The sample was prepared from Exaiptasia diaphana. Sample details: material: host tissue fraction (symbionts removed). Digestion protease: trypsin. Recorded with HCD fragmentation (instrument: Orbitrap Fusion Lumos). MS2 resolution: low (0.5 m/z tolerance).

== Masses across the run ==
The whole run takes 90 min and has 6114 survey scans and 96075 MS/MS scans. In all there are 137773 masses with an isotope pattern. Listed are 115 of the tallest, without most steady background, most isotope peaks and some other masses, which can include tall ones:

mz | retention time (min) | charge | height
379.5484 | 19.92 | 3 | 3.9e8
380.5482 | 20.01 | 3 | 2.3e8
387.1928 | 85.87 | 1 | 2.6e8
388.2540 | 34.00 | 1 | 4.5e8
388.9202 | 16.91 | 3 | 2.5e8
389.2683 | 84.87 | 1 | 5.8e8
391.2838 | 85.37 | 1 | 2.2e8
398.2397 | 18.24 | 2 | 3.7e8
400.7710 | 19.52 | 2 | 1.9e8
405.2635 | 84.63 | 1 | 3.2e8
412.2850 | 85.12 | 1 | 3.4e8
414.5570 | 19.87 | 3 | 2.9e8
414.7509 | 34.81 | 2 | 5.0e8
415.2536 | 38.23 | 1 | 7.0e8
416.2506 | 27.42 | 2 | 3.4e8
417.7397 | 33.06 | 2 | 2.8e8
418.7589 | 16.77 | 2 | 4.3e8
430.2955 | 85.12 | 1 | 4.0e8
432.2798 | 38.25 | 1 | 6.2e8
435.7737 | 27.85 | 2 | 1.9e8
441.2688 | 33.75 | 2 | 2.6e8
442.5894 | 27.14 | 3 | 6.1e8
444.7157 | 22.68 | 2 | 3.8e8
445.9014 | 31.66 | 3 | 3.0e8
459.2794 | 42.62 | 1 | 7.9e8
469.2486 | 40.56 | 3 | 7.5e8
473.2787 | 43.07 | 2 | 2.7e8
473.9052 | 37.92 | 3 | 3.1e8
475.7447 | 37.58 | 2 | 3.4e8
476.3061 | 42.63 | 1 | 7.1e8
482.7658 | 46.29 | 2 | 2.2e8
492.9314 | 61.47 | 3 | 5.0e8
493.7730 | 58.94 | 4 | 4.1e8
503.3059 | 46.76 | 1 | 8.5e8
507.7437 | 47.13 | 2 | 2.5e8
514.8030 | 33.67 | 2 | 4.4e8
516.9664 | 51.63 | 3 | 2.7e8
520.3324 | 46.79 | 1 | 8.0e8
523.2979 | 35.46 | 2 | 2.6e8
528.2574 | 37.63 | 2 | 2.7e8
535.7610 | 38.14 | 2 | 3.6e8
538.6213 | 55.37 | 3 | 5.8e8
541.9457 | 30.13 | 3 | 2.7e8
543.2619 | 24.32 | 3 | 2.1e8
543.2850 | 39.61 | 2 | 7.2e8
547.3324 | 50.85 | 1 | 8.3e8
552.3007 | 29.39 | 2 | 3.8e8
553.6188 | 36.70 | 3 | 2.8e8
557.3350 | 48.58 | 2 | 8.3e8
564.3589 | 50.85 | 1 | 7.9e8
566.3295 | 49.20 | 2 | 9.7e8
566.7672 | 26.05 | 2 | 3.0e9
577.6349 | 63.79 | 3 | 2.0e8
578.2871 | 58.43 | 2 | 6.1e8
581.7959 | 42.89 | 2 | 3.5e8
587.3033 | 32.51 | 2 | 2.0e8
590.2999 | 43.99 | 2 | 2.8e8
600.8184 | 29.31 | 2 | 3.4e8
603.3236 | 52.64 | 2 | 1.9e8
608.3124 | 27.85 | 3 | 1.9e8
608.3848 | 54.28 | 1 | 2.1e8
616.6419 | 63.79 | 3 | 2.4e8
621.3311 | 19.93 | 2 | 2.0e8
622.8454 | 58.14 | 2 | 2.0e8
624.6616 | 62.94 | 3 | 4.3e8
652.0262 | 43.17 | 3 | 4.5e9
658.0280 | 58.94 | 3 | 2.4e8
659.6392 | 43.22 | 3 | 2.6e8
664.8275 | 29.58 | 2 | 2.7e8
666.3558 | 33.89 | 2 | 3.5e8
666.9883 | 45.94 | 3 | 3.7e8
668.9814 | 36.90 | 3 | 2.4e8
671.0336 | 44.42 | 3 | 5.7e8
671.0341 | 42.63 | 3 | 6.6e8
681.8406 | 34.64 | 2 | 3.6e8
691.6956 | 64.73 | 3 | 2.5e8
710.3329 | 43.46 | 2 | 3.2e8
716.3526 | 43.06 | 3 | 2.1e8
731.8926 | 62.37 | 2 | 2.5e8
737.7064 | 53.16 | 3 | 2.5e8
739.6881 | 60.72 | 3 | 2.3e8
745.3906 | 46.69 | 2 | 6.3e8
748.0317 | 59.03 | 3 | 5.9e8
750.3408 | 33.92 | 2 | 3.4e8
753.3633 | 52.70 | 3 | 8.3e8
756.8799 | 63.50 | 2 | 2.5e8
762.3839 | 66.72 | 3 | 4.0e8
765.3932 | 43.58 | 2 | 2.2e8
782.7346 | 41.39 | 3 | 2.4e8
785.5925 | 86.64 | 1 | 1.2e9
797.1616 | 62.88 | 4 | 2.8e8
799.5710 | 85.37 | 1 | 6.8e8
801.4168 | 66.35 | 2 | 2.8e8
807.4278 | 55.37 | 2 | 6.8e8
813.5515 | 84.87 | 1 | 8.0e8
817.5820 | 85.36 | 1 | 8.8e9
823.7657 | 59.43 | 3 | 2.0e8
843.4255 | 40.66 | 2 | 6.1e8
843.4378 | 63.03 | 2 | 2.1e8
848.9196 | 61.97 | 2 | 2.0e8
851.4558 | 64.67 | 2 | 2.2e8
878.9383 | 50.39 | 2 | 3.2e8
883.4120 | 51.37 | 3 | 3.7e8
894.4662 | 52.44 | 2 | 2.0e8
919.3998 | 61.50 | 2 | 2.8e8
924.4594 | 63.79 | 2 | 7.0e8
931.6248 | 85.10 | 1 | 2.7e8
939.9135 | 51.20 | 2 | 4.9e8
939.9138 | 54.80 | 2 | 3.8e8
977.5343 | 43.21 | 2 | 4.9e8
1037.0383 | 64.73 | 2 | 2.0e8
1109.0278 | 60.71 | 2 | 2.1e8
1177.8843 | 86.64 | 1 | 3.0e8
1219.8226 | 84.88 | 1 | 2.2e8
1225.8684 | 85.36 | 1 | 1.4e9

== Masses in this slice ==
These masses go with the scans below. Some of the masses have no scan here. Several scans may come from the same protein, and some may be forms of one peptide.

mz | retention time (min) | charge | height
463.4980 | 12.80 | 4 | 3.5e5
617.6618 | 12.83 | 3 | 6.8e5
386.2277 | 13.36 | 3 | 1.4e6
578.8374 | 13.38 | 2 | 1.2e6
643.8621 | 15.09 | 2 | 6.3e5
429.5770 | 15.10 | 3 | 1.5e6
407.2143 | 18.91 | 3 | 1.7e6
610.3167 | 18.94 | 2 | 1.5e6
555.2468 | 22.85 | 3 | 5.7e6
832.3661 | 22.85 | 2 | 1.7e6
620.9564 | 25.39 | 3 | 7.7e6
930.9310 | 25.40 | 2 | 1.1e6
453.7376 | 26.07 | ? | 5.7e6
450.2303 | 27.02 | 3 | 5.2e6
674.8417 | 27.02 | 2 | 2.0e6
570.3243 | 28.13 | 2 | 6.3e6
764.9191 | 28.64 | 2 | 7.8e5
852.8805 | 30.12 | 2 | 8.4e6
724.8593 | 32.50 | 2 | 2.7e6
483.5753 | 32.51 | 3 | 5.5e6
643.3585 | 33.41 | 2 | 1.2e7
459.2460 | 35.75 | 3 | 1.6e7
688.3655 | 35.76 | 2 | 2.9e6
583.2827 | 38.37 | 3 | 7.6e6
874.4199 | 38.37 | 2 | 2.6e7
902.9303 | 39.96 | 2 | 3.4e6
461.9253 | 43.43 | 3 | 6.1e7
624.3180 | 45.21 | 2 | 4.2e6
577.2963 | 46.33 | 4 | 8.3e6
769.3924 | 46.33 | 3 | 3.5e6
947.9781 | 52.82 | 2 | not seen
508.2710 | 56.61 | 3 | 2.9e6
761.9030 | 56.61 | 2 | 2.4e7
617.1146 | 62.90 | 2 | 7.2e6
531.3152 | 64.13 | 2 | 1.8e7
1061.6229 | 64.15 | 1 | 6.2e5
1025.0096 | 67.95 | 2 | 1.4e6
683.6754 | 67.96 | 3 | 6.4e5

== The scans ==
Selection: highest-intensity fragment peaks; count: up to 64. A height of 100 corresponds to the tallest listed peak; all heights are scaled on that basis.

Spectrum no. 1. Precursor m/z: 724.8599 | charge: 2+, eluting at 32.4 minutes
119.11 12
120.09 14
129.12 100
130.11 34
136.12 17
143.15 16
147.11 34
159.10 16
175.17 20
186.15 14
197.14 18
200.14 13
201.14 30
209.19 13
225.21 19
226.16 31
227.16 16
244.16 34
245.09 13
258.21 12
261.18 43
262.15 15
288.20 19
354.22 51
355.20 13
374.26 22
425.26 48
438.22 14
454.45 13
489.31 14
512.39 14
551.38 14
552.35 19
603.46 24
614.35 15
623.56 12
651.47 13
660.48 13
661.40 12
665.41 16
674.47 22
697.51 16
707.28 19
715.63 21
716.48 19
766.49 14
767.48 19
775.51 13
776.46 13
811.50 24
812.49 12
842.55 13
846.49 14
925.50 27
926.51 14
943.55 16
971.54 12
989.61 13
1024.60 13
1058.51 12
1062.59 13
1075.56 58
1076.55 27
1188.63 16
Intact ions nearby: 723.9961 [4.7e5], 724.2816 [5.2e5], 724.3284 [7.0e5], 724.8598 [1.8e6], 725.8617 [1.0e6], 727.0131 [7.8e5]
Peak labels:
m/z 147.11: y1
m/z 261.18: y2
m/z 374.26: y3
m/z 489.31: y4
m/z 603.46: y5
m/z 674.47: y6
m/z 811.50: y7
m/z 925.50: y8
m/z 1024.60: y9
m/z 225.21: b2
m/z 354.22: b3
m/z 425.26: b4
m/z 775.51: b7
m/z 846.49: b8
m/z 1075.56: b10
m/z 1188.63: b11
m/z 129.12: y1-H2O
m/z 244.16: y2-NH3
m/z 943.55: b9-NH3
m/z 1058.51: b10-NH3
m/z 197.14: a2
m/z 355.20: b3 M+1
m/z 812.49: y7 M+1
m/z 926.51: y8 M+1
m/z 1076.55: b10 M+1
Candidate peptides: {"(pyro)-QLEAVNHANDINK": 0.99}
Protein: Uncharacterized protein (A0A913XCH2)

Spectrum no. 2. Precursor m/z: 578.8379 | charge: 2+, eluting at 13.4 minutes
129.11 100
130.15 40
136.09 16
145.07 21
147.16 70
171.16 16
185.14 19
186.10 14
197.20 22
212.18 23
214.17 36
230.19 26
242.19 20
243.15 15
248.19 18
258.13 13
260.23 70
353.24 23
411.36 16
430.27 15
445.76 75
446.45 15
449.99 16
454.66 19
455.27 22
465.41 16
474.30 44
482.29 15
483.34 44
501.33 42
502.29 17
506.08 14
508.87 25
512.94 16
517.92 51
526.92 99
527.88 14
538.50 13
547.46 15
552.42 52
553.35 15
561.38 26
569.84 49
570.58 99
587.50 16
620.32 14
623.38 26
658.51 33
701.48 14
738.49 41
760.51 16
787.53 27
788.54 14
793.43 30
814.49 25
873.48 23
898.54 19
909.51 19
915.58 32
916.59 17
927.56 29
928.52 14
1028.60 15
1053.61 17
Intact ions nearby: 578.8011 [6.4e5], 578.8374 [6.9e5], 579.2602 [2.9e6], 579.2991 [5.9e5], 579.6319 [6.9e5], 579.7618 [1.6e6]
Peak labels:
m/z 147.16: y1
m/z 474.30: y4
m/z 587.50: y5
m/z 658.51: y6
m/z 787.53: y7
m/z 915.58: y8
m/z 1028.60: y9
m/z 242.19: b2
m/z 129.11: y1-H2O
m/z 898.54: y8-NH3
m/z 353.24: b3-NH3
m/z 482.29: b4-NH3
m/z 214.17: a2
m/z 506.08: b9^2 or y9-H2O^2
m/z 569.84: parent-H2O^2
m/z 788.54: y7 M+1
m/z 916.59: y8 M+1
Candidate peptides: {"QLQEAIAQKK": 0.99}
Protein: Uncharacterized protein (A0A913XCH2)

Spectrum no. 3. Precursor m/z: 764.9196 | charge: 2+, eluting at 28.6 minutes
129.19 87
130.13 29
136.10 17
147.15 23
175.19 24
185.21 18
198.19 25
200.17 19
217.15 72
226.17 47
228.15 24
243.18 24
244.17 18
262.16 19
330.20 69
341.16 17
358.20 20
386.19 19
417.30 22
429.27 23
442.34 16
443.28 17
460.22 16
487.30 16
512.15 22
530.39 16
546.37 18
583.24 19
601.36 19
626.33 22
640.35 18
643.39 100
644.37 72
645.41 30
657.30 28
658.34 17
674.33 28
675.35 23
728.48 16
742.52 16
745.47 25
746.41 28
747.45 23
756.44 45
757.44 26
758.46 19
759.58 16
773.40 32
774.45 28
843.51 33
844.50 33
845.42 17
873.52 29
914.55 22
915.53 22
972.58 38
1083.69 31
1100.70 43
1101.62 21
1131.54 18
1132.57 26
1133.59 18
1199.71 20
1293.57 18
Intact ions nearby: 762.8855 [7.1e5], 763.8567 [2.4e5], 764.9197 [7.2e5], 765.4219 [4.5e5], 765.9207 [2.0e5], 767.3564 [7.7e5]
Peak labels:
m/z 147.15: y1
m/z 262.16: y2
m/z 745.47: y6
m/z 873.52: y7
m/z 972.58: y8
m/z 1100.70: y9
m/z 1199.71: y10
m/z 217.15: b2
m/z 330.20: b3
m/z 429.27: b4
m/z 129.19: y1-H2O
m/z 728.48: y6-NH3
m/z 1101.62: y9 M+1
Candidate peptides: {"SELVQVQNQLKDK": 0.99}
Protein: Uncharacterized protein (A0A913XCH2)

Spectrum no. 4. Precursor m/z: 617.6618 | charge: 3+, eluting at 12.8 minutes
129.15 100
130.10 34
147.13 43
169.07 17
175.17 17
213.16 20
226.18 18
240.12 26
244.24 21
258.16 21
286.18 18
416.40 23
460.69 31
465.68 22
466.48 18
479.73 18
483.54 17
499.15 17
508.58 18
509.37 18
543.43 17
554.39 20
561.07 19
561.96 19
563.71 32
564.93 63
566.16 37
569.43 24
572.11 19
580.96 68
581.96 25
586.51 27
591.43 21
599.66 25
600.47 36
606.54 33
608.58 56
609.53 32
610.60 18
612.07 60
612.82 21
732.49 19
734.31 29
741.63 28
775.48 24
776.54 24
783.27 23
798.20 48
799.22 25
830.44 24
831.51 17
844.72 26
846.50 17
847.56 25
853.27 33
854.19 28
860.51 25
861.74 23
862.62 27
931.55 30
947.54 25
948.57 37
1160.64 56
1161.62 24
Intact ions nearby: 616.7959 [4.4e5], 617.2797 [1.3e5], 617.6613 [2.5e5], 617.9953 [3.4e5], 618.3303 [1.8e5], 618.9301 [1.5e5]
Peak labels:
m/z 147.13: y1
m/z 860.51: y7
m/z 931.55: y8
m/z 741.63: y13^2
m/z 798.20: y14^2
m/z 499.15: b4
m/z 783.27: b7
m/z 460.69: b8^2
m/z 483.54: b13^3
m/z 853.27: b15^2
m/z 258.16: y2-H2O
m/z 240.12: b2-NH3
m/z 129.15: y1-H2O or b2^2
m/z 612.07: parent-H2O^3
Candidate peptides: {"KQLEAVNHANDINKEK": 0.99}
Protein: Uncharacterized protein (A0A913XCH2)

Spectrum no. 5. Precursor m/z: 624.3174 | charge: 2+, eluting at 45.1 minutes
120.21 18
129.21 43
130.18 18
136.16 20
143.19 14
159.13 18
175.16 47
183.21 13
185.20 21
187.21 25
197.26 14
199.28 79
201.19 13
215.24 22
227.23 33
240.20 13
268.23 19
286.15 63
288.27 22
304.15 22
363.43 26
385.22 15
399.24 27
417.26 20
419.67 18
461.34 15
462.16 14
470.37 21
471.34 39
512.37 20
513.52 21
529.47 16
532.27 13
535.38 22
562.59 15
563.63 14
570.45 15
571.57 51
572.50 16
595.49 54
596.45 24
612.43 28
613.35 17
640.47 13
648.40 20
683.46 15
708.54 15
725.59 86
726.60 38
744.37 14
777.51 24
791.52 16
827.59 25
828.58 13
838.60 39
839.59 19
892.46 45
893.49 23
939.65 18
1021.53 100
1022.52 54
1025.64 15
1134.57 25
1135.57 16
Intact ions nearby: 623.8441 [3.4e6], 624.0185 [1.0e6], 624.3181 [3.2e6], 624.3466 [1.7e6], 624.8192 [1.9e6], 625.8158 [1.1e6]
Peak labels:
m/z 175.16: y1
m/z 288.27: y2
m/z 535.38: y4
m/z 648.40: y5
m/z 777.51: y6
m/z 892.46: y7
m/z 1021.53: y8
m/z 1134.57: y9
m/z 227.23: b2
m/z 471.34: b4
m/z 199.28: a2
m/z 893.49: y7 M+1
m/z 1022.52: y8 M+1
m/z 1135.57: y9 M+1
Candidate peptides: {"ILEDEIC(cam)SLR": 0.99}
Protein: Uncharacterized protein (A0A913XCH2)

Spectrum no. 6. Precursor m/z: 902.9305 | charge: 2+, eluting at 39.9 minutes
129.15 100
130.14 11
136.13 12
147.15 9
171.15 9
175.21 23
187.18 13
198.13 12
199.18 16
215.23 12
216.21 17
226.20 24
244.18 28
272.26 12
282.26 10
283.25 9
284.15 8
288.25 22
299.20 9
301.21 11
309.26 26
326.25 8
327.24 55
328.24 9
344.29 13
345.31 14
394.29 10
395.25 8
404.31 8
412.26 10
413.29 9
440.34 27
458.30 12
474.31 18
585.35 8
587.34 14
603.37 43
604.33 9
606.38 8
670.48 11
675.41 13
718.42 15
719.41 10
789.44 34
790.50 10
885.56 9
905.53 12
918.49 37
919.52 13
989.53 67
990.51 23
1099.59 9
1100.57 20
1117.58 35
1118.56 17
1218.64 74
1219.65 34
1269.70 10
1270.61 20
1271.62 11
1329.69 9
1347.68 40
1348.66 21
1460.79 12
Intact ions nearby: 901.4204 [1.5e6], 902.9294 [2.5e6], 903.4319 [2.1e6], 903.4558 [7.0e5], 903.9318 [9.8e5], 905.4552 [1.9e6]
Peak labels:
m/z 175.21: y1
m/z 288.25: y2
m/z 474.31: y4
m/z 603.37: y5
m/z 718.42: y6
m/z 789.44: y7
m/z 918.49: y8
m/z 989.53: y9
m/z 1117.58: y10
m/z 1218.64: y11
m/z 1347.68: y12
m/z 1460.79: y13
m/z 244.18: b2
m/z 345.31: b3
m/z 458.30: b4
m/z 587.34: b5
m/z 585.35: y5-H2O
m/z 1099.59: y10-H2O
m/z 1100.57: y10-NH3
m/z 1329.69: y12-H2O
m/z 226.20: b2-H2O
m/z 327.24: b3-H2O
m/z 440.34: b4-H2O
m/z 670.48: b6-H2O
m/z 129.15: a1
m/z 216.21: a2
m/z 604.33: y5 M+1
m/z 790.50: y7 M+1
m/z 919.52: y8 M+1
m/z 990.51: y9 M+1
m/z 1118.56: y10 M+1
m/z 1219.65: y11 M+1
m/z 1348.66: y12 M+1
Candidate peptides: {"(cam)-VSTLETQAEADEGEIR": 0.70}
Protein: Uncharacterized protein (A0A913XCH2), if the peptide is right

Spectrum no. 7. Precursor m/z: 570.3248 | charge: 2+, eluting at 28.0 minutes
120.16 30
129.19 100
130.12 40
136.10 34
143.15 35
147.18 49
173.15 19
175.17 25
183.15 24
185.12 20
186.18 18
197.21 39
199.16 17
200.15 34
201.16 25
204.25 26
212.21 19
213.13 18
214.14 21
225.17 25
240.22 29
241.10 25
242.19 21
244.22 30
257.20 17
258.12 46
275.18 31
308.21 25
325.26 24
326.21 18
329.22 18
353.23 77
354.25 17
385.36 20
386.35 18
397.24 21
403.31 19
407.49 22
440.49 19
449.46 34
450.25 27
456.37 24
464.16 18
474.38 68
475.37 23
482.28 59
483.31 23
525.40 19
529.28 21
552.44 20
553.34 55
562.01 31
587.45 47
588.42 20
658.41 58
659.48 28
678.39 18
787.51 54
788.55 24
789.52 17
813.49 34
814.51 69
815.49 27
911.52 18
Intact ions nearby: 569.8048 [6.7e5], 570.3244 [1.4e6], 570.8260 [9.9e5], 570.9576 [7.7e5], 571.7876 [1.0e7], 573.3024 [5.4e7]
Against scan 2, this peptide measures about 17.03 Da lighter. Shared peaks include that scan's y1, y4, y5, y6 and y7. Moved by the same mass: scan 2's b2 to 225.17.
Peak labels:
m/z 147.18: y1
m/z 275.18: y2
m/z 403.31: y3
m/z 474.38: y4
m/z 587.45: y5
m/z 658.41: y6
m/z 787.51: y7
m/z 225.17: b2
m/z 353.23: b3
m/z 482.28: b4
m/z 553.34: b5
m/z 129.19: y1-H2O
m/z 257.20: y2-H2O
m/z 456.37: y4-H2O
m/z 464.16: b4-H2O
m/z 197.21: a2
m/z 325.26: a3
m/z 385.36: y3-H2O or y7-H2O^2
m/z 354.25: b3 M+1
m/z 475.37: y4 M+1
m/z 483.31: b4 M+1
m/z 588.42: y5 M+1
m/z 659.48: y6 M+1
m/z 788.55: y7 M+1
Candidate peptides: {"(pyro)-QLQEAIAQKK": 0.99}
Protein: Uncharacterized protein (A0A913XCH2)

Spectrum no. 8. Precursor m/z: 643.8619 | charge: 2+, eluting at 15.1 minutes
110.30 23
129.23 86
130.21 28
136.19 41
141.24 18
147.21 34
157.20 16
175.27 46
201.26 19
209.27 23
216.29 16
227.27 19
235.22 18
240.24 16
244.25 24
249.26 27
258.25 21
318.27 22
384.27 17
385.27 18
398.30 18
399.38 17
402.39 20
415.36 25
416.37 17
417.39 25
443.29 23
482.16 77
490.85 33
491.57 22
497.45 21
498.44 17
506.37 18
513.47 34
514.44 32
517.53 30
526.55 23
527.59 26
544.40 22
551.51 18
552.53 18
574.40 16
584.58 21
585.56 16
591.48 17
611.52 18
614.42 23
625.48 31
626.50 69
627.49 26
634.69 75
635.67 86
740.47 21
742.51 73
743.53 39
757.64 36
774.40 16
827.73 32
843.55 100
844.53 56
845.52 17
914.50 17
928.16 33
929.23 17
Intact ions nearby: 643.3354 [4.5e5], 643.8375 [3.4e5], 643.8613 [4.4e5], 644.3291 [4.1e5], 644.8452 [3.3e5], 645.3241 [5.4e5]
Peak labels:
m/z 175.27: y1
m/z 574.40: y5
m/z 774.40: y7
m/z 398.30: b3
m/z 157.20: y1-H2O
m/z 513.47: b4 or b9^2
m/z 634.69: parent-H2O^2
m/z 635.67: parent-NH3^2
Candidate peptides: {"KLRDAEQALSR": 0.95}
Protein: Uncharacterized protein (A0A913XCH2)

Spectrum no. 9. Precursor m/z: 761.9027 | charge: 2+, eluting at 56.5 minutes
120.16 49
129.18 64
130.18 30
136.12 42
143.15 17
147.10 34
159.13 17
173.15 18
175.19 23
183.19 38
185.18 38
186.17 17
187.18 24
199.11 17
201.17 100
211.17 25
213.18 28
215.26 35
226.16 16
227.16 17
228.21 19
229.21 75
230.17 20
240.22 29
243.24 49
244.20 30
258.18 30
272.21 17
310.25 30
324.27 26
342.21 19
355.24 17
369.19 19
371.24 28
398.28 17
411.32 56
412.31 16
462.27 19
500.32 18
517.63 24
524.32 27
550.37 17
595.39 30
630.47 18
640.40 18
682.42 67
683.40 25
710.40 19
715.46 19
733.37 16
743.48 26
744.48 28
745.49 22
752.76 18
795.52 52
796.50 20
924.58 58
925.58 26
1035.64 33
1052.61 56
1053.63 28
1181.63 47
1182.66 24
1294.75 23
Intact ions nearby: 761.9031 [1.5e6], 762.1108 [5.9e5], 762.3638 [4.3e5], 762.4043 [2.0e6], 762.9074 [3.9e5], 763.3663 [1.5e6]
Peak labels:
m/z 147.10: y1
m/z 310.25: y2
m/z 411.32: y3
m/z 524.32: y4
m/z 595.39: y5
m/z 682.42: y6
m/z 795.52: y7
m/z 398.28: y7^2
m/z 924.58: y8
m/z 1052.61: y9
m/z 1181.63: y10
m/z 1294.75: y11
m/z 229.21: b2
m/z 342.21: b3
m/z 129.18: y1-H2O
m/z 211.17: b2-H2O
m/z 324.27: b3-H2O
m/z 710.40: b6-H2O
m/z 201.17: a2
m/z 752.76: parent-H2O^2
m/z 136.12: immonium Y
m/z 412.31: y3 M+1
m/z 683.40: y6 M+1
m/z 796.50: y7 M+1
m/z 925.58: y8 M+1
m/z 1053.63: y9 M+1
m/z 1182.66: y10 M+1
Candidate peptides: {"EVLEQEISAITYK": 0.99}
Protein: Uncharacterized protein (A0A913XCH2)

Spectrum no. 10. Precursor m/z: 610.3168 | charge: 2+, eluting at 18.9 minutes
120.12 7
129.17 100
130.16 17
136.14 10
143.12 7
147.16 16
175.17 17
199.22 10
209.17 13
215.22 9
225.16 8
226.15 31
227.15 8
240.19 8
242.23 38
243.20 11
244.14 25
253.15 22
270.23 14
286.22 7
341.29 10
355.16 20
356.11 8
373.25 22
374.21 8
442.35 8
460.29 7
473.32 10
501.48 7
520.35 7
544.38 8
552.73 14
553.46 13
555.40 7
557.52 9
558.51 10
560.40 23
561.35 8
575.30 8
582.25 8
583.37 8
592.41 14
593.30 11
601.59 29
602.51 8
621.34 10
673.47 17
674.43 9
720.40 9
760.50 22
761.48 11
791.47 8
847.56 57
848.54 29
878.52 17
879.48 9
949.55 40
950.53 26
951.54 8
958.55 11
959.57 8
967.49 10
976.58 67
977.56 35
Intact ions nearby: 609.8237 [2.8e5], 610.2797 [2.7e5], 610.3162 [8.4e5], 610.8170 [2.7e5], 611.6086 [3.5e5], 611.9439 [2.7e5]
Peak labels:
m/z 175.17: y1
m/z 473.32: y4
m/z 560.40: y5
m/z 673.47: y6
m/z 760.50: y7
m/z 847.56: y8
m/z 976.58: y9
m/z 244.14: b2
m/z 373.25: b3
m/z 460.29: b4
m/z 958.55: y9-H2O
m/z 226.15: b2-H2O
m/z 355.16: b3-H2O
m/z 442.35: b4-H2O
m/z 601.59: parent-H2O^2
m/z 561.35: y5 M+1
m/z 674.43: y6 M+1
m/z 761.48: y7 M+1
m/z 848.54: y8 M+1
m/z 977.56: y9 M+1
Candidate peptides: {"DKESSLSALNR": 0.99}
Protein: Uncharacterized protein (A0A913XCH2)

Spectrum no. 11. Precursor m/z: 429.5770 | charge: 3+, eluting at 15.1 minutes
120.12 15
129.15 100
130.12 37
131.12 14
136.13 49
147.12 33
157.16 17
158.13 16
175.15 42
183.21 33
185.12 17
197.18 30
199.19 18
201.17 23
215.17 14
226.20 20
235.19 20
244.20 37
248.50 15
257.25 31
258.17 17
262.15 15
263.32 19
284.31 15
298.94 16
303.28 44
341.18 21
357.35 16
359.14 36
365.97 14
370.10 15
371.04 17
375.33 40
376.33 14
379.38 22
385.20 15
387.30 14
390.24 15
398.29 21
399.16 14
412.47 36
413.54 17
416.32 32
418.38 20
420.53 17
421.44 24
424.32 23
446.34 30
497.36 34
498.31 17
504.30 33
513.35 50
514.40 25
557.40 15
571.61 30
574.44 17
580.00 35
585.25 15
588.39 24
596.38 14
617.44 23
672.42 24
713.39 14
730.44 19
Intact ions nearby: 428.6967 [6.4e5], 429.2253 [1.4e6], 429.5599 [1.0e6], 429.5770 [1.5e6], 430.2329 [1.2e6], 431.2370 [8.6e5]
The same neutral mass as scan 8, at another charge and at about the same time. Recurring here: that scan's b3, y1 and y5.
Peak labels:
m/z 175.15: y1
m/z 262.15: y2
m/z 375.33: y3
m/z 446.34: y4
m/z 574.44: y5
m/z 580.00: y10^2
m/z 398.29: b3
m/z 257.25: b4^2
m/z 713.39: b6
m/z 421.44: b7^2
m/z 157.16: y1-H2O
m/z 357.35: b6^2 or y3-H2O
m/z 513.35: b4 or b9^2
m/z 376.33: y3 M+1
Candidate peptides: {"KLRDAEQALSR": 0.99}
Protein: Uncharacterized protein (A0A913XCH2)

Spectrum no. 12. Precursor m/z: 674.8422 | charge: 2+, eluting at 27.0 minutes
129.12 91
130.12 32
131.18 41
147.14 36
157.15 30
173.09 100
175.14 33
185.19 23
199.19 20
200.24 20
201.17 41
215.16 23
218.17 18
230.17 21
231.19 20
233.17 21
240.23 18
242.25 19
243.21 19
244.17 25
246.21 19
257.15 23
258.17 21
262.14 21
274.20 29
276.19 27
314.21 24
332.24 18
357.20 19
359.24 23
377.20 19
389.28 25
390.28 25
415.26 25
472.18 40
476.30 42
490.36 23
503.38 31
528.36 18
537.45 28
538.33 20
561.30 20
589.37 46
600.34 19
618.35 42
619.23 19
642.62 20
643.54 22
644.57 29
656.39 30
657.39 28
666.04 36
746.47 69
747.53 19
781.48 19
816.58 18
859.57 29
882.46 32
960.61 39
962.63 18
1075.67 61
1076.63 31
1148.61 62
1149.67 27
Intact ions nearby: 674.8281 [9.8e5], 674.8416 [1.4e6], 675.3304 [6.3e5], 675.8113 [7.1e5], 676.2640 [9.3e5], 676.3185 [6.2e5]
Peak labels:
m/z 147.14: y1
m/z 262.14: y2
m/z 390.28: y3
m/z 503.38: y4
m/z 746.47: y7
m/z 859.57: y8
m/z 960.61: y9
m/z 1075.67: y10
m/z 274.20: b2
m/z 389.28: b3
m/z 490.36: b4
m/z 129.12: y1-H2O
m/z 244.17: y2-H2O
m/z 246.21: a2
m/z 618.35: y5 or y11^2
m/z 666.04: parent-H2O^2
m/z 747.53: y7 M+1
m/z 1076.63: y10 M+1
Candidate peptides: {"LC(cam)DTLGADLKDK": 0.99}
Protein: Uncharacterized protein (A0A913XCH2)

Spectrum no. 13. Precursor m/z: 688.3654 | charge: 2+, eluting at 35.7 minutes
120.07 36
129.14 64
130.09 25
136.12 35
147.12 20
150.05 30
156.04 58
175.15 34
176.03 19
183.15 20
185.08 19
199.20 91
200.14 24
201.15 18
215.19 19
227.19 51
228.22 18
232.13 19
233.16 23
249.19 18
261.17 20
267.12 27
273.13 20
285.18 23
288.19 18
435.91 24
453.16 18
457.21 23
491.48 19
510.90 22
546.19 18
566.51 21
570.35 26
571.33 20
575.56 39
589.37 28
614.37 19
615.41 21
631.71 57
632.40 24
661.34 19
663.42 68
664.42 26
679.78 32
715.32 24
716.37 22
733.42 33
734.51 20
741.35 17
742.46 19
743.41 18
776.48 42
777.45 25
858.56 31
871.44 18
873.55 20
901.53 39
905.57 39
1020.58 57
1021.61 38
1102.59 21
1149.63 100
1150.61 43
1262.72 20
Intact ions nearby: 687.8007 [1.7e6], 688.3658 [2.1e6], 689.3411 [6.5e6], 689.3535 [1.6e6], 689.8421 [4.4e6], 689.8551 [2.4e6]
Against scan 5, this peptide measures about 128.10 Da heavier. Shared peaks include that scan's b2. Moved by the same mass: that scan's y4 to 663.42 (y5 here), y5 to 776.48 (y6 here), y6 to 905.57 (y7 here), y7 to 1020.58 (y8 here), y8 to 1149.63 (y9 here).
Peak labels:
m/z 147.12: y1
m/z 663.42: y5
m/z 776.48: y6
m/z 905.57: y7
m/z 1020.58: y8
m/z 510.90: y8^2
m/z 1149.63: y9
m/z 575.56: y9^2
m/z 1262.72: y10
m/z 227.19: b2
m/z 873.55: b7
m/z 615.41: b10^2
m/z 129.14: y1-H2O
m/z 285.18: y2-H2O
m/z 566.51: y9-H2O^2
m/z 199.20: a2
m/z 453.16: b4-H2O or y7^2
m/z 679.78: parent-H2O^2
m/z 664.42: y5 M+1
m/z 777.45: y6 M+1
m/z 1021.61: y8 M+1
m/z 1150.61: y9 M+1
Candidate peptides: {"ILEDEIC(cam)SLRK": 0.99}
Protein: Uncharacterized protein (A0A913XCH2)

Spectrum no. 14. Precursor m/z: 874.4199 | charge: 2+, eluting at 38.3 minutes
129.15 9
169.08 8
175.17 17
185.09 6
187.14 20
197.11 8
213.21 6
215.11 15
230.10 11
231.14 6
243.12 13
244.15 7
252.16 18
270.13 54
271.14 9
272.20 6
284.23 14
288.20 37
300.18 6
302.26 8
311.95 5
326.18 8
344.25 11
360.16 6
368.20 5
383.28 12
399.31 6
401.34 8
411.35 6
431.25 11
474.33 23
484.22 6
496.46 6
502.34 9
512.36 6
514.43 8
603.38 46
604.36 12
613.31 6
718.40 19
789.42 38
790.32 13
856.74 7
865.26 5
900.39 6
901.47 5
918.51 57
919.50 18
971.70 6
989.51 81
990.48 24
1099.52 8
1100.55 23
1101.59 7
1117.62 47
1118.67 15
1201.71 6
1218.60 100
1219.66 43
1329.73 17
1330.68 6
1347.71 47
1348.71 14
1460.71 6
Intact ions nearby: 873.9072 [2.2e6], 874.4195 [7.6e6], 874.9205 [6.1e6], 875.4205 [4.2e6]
Peak labels:
m/z 175.17: y1
m/z 474.33: y4
m/z 603.38: y5
m/z 718.40: y6
m/z 789.42: y7
m/z 918.51: y8
m/z 989.51: y9
m/z 1117.62: y10
m/z 1218.60: y11
m/z 1347.71: y12
m/z 187.14: b2
m/z 401.34: b4
m/z 399.31: y3-H2O
m/z 900.39: y8-H2O
m/z 1099.52: y10-H2O
m/z 1100.55: y10-NH3
m/z 1201.71: y11-NH3
m/z 1329.73: y12-H2O
m/z 169.08: b2-H2O
m/z 383.28: b4-H2O
m/z 512.36: b5-H2O
m/z 613.31: b6-H2O
m/z 502.34: a5
m/z 270.13: b3-H2O or y2-H2O
m/z 288.20: b3 or y2
m/z 604.36: y5 M+1
m/z 790.32: y7 M+1
m/z 919.50: y8 M+1
m/z 990.48: y9 M+1
m/z 1101.59: y10-NH3 M+1
m/z 1118.67: y10 M+1
m/z 1219.66: y11 M+1
m/z 1348.71: y12 M+1
Candidate peptides: {"VSTLETQAEADEGEIR": 0.98}
Protein: Uncharacterized protein (A0A913XCH2)

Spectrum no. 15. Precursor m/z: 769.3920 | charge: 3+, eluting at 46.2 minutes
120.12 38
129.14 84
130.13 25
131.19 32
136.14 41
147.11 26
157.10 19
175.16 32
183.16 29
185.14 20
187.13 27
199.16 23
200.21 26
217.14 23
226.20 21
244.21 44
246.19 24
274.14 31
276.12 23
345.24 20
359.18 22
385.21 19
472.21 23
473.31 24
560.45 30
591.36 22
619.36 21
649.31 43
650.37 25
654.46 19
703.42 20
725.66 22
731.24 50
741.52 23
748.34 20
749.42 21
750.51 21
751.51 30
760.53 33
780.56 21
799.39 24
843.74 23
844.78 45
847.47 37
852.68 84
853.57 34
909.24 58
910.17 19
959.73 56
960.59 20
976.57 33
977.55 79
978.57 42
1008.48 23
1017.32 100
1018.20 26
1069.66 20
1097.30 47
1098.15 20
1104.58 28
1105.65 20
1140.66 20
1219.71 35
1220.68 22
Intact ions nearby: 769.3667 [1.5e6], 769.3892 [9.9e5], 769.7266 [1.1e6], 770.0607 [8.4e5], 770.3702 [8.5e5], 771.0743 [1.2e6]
Compared with scan 12, the neutral mass is about 957.48 Da heavier. Shared peaks include scan 12's b2. Moved by the same mass: scan 12's y1 to 1104.58 (y10 here), y2 to 1219.71 (y11 here).
Peak labels:
m/z 175.16: y1
m/z 473.31: y4
m/z 560.45: y5
m/z 760.53: y7
m/z 847.47: y8
m/z 976.57: y9
m/z 1104.58: y10
m/z 1219.71: y11
m/z 731.24: y13^2
m/z 852.68: y16^2
m/z 909.24: y17^2
m/z 959.73: y18^2
m/z 1017.32: y19^2
m/z 1097.30: y20^2
m/z 274.14: b2
m/z 157.10: y1-H2O
m/z 843.74: y16-H2O^2
m/z 472.21: b4-H2O
m/z 246.19: a2
m/z 703.42: a7
m/z 1105.65: y10 M+1
m/z 1220.68: y11 M+1
Candidate peptides: {"LC(cam)DTLGADLKDKESSLSALNR": 0.99}
Protein: Uncharacterized protein (A0A913XCH2)

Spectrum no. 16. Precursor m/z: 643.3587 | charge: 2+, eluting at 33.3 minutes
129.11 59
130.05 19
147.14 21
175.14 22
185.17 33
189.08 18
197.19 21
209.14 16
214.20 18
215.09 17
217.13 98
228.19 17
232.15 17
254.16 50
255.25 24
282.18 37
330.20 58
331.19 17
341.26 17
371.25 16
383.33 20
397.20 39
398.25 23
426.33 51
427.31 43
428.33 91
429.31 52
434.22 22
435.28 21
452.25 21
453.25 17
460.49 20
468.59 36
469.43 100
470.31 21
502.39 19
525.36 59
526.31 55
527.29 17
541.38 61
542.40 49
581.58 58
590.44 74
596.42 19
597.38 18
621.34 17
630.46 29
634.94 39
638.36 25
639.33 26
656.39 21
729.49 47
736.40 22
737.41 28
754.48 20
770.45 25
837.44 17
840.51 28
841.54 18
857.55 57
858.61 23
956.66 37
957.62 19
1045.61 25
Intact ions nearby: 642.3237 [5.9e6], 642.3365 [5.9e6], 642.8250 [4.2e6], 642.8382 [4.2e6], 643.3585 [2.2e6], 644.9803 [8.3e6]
Relative to scan 3, this peptide measures about 243.12 Da lighter. Shared peaks include scan 3's b2, b3 and y1. Moved by the same mass: scan 3's y6 to 502.39 (y4 here), y7 to 630.46 (y5 here), y8 to 729.49 (y6 here), y9 to 857.55 (y7 here), y10 to 956.66 (y8 here).
Peak labels:
m/z 147.14: y1
m/z 502.39: y4
m/z 630.46: y5
m/z 729.49: y6
m/z 857.55: y7
m/z 956.66: y8
m/z 217.13: b2
m/z 330.20: b3
m/z 656.39: b6
m/z 129.11: y1-H2O
m/z 371.25: y3-NH3
m/z 840.51: y7-NH3
m/z 638.36: b6-H2O
m/z 639.33: b6-NH3
m/z 189.08: a2
m/z 841.54: y7-NH3 M+1
m/z 858.61: y7 M+1
m/z 957.62: y8 M+1
Candidate peptides: {"SELVQVQNQLK": 0.99}
Protein: Uncharacterized protein (A0A913XCH2)

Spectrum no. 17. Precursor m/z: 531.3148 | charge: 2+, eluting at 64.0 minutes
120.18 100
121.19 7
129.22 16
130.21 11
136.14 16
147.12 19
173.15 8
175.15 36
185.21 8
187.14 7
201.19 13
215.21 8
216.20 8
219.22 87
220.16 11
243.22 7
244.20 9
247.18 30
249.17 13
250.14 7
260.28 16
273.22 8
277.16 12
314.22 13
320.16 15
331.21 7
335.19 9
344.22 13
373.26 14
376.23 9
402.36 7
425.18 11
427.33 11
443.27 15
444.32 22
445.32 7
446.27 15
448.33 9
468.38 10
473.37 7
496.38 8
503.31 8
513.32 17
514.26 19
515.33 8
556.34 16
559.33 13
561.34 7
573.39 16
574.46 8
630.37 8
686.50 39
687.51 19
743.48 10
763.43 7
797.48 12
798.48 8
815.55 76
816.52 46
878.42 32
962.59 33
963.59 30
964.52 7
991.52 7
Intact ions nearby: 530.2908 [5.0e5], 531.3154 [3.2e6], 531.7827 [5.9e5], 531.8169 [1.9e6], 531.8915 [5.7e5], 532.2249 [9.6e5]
Peak labels:
m/z 147.12: y1
m/z 260.28: y2
m/z 373.26: y3
m/z 444.32: y4
m/z 573.39: y5
m/z 686.50: y6
m/z 815.55: y7
m/z 962.59: y8
m/z 247.18: b2
m/z 376.23: b3
m/z 129.22: y1-H2O
m/z 243.22: y2-NH3
m/z 427.33: y4-NH3
m/z 556.34: y5-NH3
m/z 797.48: y7-H2O
m/z 219.22: a2
m/z 120.18: immonium F
m/z 445.32: y4 M+1
m/z 574.46: y5 M+1
m/z 687.51: y6 M+1
m/z 816.52: y7 M+1
Candidate peptides: {"VFELEALLK": 0.99}
Protein: Uncharacterized protein (A0A913XCH2)

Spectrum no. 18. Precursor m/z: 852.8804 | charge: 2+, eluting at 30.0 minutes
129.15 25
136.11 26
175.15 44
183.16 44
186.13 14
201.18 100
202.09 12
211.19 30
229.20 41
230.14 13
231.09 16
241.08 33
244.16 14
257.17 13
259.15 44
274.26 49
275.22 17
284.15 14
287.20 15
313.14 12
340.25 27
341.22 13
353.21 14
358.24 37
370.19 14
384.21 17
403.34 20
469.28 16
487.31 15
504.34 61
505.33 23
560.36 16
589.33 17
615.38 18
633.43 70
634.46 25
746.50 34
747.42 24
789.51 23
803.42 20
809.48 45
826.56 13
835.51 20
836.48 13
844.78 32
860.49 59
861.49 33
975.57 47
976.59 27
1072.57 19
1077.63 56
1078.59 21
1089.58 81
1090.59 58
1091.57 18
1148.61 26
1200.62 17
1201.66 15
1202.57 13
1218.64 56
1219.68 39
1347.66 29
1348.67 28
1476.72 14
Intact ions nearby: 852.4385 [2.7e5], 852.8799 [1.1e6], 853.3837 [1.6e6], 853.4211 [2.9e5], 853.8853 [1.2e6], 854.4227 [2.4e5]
Peak labels:
m/z 175.15: y1
m/z 274.26: y2
m/z 403.34: y3
m/z 504.34: y4
m/z 633.43: y5
m/z 746.50: y6
m/z 860.49: y7
m/z 975.57: y8
m/z 1089.58: y9
m/z 1218.64: y10
m/z 1347.66: y11
m/z 1476.72: y12
m/z 229.20: b2
m/z 358.24: b3
m/z 487.31: b4
m/z 257.17: y2-NH3
m/z 615.38: y5-H2O
m/z 1200.62: y10-H2O
m/z 211.19: b2-H2O
m/z 340.25: b3-H2O
m/z 469.28: b4-H2O
m/z 201.18: a2
m/z 1072.57: b9 or y9-NH3
m/z 844.78: parent-NH3^2
m/z 505.33: y4 M+1
m/z 634.46: y5 M+1
m/z 861.49: y7 M+1
m/z 976.59: y8 M+1
m/z 1090.59: y9 M+1
m/z 1201.66: y10-H2O M+1
m/z 1219.68: y10 M+1
m/z 1348.67: y11 M+1
Candidate peptides: {"EVEEENDNLETEVR": 0.99}
Protein: Uncharacterized protein (A0A913XCH2)

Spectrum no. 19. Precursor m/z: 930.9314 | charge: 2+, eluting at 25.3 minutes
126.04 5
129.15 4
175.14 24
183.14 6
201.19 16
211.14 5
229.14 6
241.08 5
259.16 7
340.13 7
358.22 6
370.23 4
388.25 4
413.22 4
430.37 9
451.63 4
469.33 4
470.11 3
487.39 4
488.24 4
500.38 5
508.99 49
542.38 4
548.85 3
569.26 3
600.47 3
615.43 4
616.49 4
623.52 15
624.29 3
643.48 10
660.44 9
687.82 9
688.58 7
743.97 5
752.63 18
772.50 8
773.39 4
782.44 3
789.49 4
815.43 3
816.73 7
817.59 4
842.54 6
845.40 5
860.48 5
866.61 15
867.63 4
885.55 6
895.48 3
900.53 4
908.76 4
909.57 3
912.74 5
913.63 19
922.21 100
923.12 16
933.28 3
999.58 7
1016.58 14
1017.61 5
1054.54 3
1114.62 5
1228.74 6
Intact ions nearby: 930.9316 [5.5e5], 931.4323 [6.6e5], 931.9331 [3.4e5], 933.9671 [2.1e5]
Compared with scan 18, the neutral mass is about 156.10 Da heavier. The peaks in common include that scan's b2, b3 and y1. Shifted by that mass: that scan's y2 to 430.37 (y3 here), y4 to 660.44 (y5 here), y5 to 789.49 (y6 here), y7 to 1016.58 (y8 here).
Peak labels:
m/z 175.14: y1
m/z 430.37: y3
m/z 660.44: y5
m/z 789.49: y6
m/z 1016.58: y8
m/z 508.99: y8^2
m/z 623.52: y10^2
m/z 687.82: y11^2
m/z 752.63: y12^2
m/z 866.61: y14^2
m/z 229.14: b2
m/z 358.22: b3
m/z 845.40: b7
m/z 413.22: y3-NH3
m/z 542.38: y4-NH3
m/z 643.48: y5-NH3
m/z 772.50: y6-NH3
m/z 885.55: y7-NH3
m/z 999.58: y8-NH3
m/z 1114.62: y9-NH3
m/z 211.14: b2-H2O
m/z 340.13: b3-H2O
m/z 469.33: b4-H2O
m/z 1054.54: b9-H2O
m/z 201.19: a2
m/z 922.21: parent-H2O^2
m/z 773.39: y6-NH3 M+1
m/z 1017.61: y8 M+1
Candidate peptides: {"EVEEENDNLETEVRR": 0.99}
Protein: Uncharacterized protein (A0A913XCH2)

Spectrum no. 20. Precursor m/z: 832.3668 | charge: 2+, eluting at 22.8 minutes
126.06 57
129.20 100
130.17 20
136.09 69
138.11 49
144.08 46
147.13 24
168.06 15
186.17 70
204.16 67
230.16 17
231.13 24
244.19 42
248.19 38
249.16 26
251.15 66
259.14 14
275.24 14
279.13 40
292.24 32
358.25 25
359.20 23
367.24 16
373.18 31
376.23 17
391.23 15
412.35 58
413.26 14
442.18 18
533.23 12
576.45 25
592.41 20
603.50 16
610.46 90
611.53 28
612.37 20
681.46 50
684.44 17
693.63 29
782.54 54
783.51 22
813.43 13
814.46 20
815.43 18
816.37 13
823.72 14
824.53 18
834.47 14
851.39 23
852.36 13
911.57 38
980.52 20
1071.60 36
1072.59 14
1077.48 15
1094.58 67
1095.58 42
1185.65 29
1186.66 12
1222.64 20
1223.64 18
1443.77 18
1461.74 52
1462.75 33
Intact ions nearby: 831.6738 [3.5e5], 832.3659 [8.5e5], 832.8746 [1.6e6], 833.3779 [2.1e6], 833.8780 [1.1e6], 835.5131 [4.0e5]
Peak labels:
m/z 147.13: y1
m/z 248.19: y2
m/z 376.23: y3
m/z 576.45: y5
m/z 851.39: y7
m/z 980.52: y8
m/z 1094.58: y9
m/z 1222.64: y10
m/z 693.63: y11^2
m/z 279.13: b2
m/z 442.18: b3
m/z 684.44: b5
m/z 813.43: b6
m/z 129.20: y1-H2O
m/z 230.16: y2-H2O
m/z 231.13: y2-NH3
m/z 358.25: y3-H2O
m/z 834.47: y7-NH3
m/z 1077.48: y9-NH3
m/z 251.15: a2
m/z 823.72: parent-H2O^2
m/z 136.09: immonium Y
m/z 852.36: y7 M+1
m/z 1095.58: y9 M+1
m/z 1223.64: y10 M+1
Candidate peptides: {"DYYKNEC(cam)DSLQTK": 0.99}
Protein: Uncharacterized protein (A0A913XCH2)

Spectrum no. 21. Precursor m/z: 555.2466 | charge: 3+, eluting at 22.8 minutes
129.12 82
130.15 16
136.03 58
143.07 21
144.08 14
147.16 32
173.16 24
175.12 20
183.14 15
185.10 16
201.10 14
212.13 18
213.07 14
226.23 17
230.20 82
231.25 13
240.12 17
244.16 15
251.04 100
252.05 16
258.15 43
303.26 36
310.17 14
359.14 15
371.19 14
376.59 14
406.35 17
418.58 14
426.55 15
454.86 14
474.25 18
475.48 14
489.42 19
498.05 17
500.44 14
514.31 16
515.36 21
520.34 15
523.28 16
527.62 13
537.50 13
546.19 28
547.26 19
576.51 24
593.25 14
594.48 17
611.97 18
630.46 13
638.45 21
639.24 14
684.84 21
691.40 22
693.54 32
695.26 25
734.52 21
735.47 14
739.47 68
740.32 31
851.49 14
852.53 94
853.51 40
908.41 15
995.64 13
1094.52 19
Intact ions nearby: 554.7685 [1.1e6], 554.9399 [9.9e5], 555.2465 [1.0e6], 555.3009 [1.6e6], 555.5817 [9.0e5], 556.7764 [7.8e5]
Same neutral mass as scan 20, at another charge and at about the same time. The peaks in common include that scan's y1, y5, y7, y9 and y11^2.
Peak labels:
m/z 147.16: y1
m/z 489.42: y4
m/z 576.51: y5
m/z 691.40: y6
m/z 851.49: y7
m/z 426.55: y7^2
m/z 1094.52: y9
m/z 611.97: y10^2
m/z 693.54: y11^2
m/z 129.12: y1-H2O
m/z 230.20: y2-H2O
m/z 251.04: a2
m/z 136.03: immonium Y
Candidate peptides: {"DYYKNEC(cam)DSLQTK": 0.99}
Protein: Uncharacterized protein (A0A913XCH2)

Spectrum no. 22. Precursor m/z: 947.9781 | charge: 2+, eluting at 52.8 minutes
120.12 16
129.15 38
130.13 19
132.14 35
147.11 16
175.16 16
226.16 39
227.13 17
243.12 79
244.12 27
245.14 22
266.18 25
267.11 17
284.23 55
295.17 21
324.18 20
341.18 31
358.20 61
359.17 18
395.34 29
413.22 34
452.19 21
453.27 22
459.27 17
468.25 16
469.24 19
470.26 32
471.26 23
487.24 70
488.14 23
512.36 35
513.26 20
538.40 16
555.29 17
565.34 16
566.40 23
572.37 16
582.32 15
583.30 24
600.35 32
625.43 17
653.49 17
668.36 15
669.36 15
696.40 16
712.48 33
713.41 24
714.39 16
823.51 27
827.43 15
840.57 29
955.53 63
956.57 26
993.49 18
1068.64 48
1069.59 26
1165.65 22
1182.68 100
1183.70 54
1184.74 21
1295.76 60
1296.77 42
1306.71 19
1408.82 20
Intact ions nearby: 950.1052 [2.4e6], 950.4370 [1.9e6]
Peak labels:
m/z 147.11: y1
m/z 284.23: y2
m/z 413.22: y3
m/z 512.36: y4
m/z 625.43: y5
m/z 712.48: y6
m/z 840.57: y7
m/z 955.53: y8
m/z 1068.64: y9
m/z 1182.68: y10
m/z 1295.76: y11
m/z 1408.82: y12
m/z 243.12: b2
m/z 358.20: b3
m/z 487.24: b4
m/z 600.35: b5
m/z 713.41: b6
m/z 827.43: b7
m/z 129.15: y1-H2O
m/z 266.18: y2-H2O
m/z 395.34: y3-H2O
m/z 823.51: y7-NH3
m/z 226.16: b2-NH3
m/z 341.18: b3-NH3
m/z 469.24: b4-H2O
m/z 470.26: b4-NH3
m/z 582.32: b5-H2O
m/z 583.30: b5-NH3
m/z 696.40: b6-NH3
m/z 459.27: a4
m/z 572.37: a5
m/z 1165.65: b10-H2O or y10-NH3
m/z 359.17: b3 M+1
m/z 488.14: b4 M+1
m/z 956.57: y8 M+1
m/z 1069.59: y9 M+1
m/z 1296.77: y11 M+1
Candidate peptides: {"NQDELLNLDQSLVEHK": 0.99}
Protein: Uncharacterized protein (A0A913XCH2)

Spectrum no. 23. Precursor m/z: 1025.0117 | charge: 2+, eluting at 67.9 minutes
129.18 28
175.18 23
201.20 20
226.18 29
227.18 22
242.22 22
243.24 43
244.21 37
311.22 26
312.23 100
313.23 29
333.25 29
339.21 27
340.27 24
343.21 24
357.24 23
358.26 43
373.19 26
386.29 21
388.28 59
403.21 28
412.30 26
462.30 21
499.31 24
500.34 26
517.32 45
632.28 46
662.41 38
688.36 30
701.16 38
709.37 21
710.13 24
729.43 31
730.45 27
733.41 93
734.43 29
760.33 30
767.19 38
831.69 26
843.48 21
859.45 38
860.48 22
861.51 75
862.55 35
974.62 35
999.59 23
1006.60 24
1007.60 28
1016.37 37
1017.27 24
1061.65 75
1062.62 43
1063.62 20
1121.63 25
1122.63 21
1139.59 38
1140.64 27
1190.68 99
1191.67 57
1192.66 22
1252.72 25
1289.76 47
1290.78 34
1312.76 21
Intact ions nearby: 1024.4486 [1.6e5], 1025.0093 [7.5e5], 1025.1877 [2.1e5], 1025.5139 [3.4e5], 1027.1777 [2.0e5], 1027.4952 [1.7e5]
Peak labels:
m/z 175.18: y1
m/z 333.25: y3
m/z 462.30: y4
m/z 662.41: y6
m/z 733.41: y7
m/z 861.51: y8
m/z 974.62: y9
m/z 1061.65: y10
m/z 1190.68: y11
m/z 1289.76: y12
m/z 709.37: y13^2
m/z 767.19: y14^2
m/z 831.69: y15^2
m/z 388.28: b3
m/z 517.32: b4
m/z 632.28: b5
m/z 760.33: b6
m/z 859.45: b7
m/z 843.48: y8-H2O
m/z 499.31: b4-H2O
m/z 500.34: b4-NH3
m/z 1016.37: parent-H2O^2
m/z 734.43: y7 M+1
m/z 860.48: b7 M+1
m/z 862.55: y8 M+1
m/z 1062.62: y10 M+1
m/z 1191.67: y11 M+1
m/z 1290.78: y12 M+1
Candidate peptides: {"(pyro)-QYLEDQVESLKASLEASR": 0.99}
Protein: Uncharacterized protein (A0A913XCH2)

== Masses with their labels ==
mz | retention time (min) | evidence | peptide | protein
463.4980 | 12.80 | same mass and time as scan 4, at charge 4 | KQLEAVNHANDINKEK | Uncharacterized protein (A0A913XCH2)
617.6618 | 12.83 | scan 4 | KQLEAVNHANDINKEK | Uncharacterized protein (A0A913XCH2)
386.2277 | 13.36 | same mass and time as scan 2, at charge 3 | QLQEAIAQKK | Uncharacterized protein (A0A913XCH2)
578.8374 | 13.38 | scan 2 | QLQEAIAQKK | Uncharacterized protein (A0A913XCH2)
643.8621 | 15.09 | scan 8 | KLRDAEQALSR | Uncharacterized protein (A0A913XCH2)
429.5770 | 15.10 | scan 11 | KLRDAEQALSR | Uncharacterized protein (A0A913XCH2)
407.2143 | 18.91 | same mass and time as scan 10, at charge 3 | DKESSLSALNR | Uncharacterized protein (A0A913XCH2)
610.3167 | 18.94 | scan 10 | DKESSLSALNR | Uncharacterized protein (A0A913XCH2)
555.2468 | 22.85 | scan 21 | DYYKNEC(cam)DSLQTK | Uncharacterized protein (A0A913XCH2)
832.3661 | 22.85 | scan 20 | DYYKNEC(cam)DSLQTK | Uncharacterized protein (A0A913XCH2)
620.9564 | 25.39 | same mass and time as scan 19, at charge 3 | EVEEENDNLETEVRR | Uncharacterized protein (A0A913XCH2)
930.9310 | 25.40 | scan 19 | EVEEENDNLETEVRR | Uncharacterized protein (A0A913XCH2)
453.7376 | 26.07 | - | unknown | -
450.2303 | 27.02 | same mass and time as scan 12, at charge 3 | LC(cam)DTLGADLKDK | Uncharacterized protein (A0A913XCH2)
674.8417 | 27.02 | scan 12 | LC(cam)DTLGADLKDK | Uncharacterized protein (A0A913XCH2)
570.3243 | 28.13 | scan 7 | (pyro)-QLQEAIAQKK | Uncharacterized protein (A0A913XCH2)
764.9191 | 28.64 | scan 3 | SELVQVQNQLKDK | Uncharacterized protein (A0A913XCH2)
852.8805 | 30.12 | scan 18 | EVEEENDNLETEVR | Uncharacterized protein (A0A913XCH2)
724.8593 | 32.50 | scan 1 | (pyro)-QLEAVNHANDINK | Uncharacterized protein (A0A913XCH2)
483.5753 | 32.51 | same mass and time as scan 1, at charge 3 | (pyro)-QLEAVNHANDINK | Uncharacterized protein (A0A913XCH2)
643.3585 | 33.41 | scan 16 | SELVQVQNQLK | Uncharacterized protein (A0A913XCH2)
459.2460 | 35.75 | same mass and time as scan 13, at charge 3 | ILEDEIC(cam)SLRK | Uncharacterized protein (A0A913XCH2)
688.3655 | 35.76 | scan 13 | ILEDEIC(cam)SLRK | Uncharacterized protein (A0A913XCH2)
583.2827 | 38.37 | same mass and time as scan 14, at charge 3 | VSTLETQAEADEGEIR | Uncharacterized protein (A0A913XCH2)
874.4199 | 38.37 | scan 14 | VSTLETQAEADEGEIR | Uncharacterized protein (A0A913XCH2)
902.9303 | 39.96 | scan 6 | (cam)-VSTLETQAEADEGEIR (uncertain) | Uncharacterized protein (A0A913XCH2), if the peptide is right
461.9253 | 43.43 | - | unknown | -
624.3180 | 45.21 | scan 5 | ILEDEIC(cam)SLR | Uncharacterized protein (A0A913XCH2)
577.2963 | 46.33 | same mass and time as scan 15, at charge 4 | LC(cam)DTLGADLKDKESSLSALNR | Uncharacterized protein (A0A913XCH2)
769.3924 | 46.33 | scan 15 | LC(cam)DTLGADLKDKESSLSALNR | Uncharacterized protein (A0A913XCH2)
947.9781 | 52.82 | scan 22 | NQDELLNLDQSLVEHK | Uncharacterized protein (A0A913XCH2)
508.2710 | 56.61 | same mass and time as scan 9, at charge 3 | EVLEQEISAITYK | Uncharacterized protein (A0A913XCH2)
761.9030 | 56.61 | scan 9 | EVLEQEISAITYK | Uncharacterized protein (A0A913XCH2)
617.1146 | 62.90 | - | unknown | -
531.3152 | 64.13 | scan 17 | VFELEALLK | Uncharacterized protein (A0A913XCH2)
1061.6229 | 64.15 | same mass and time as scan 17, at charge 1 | VFELEALLK | Uncharacterized protein (A0A913XCH2)
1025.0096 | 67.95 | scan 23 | (pyro)-QYLEDQVESLKASLEASR | Uncharacterized protein (A0A913XCH2)
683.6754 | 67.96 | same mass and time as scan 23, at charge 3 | (pyro)-QYLEDQVESLKASLEASR | Uncharacterized protein (A0A913XCH2)

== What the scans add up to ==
- Scans 1, 2, 3, 4, 5, 7, 8, 9, 10, 11, 12, 13, 14, 15, 16, 17, 18, 19, 20, 21, 22 and 23: 19 peptides of Uncharacterized protein (A0A913XCH2). These scans cover residues 1076-1088, 1104-1116, 1122-1134, 1137-1157, 1161-1186, 1229-1237, 1284-1294, 1313-1328, 1344-1359, 1384-1401 and 1459-1483 of its 3012 residues. Scan 6 may belong here too.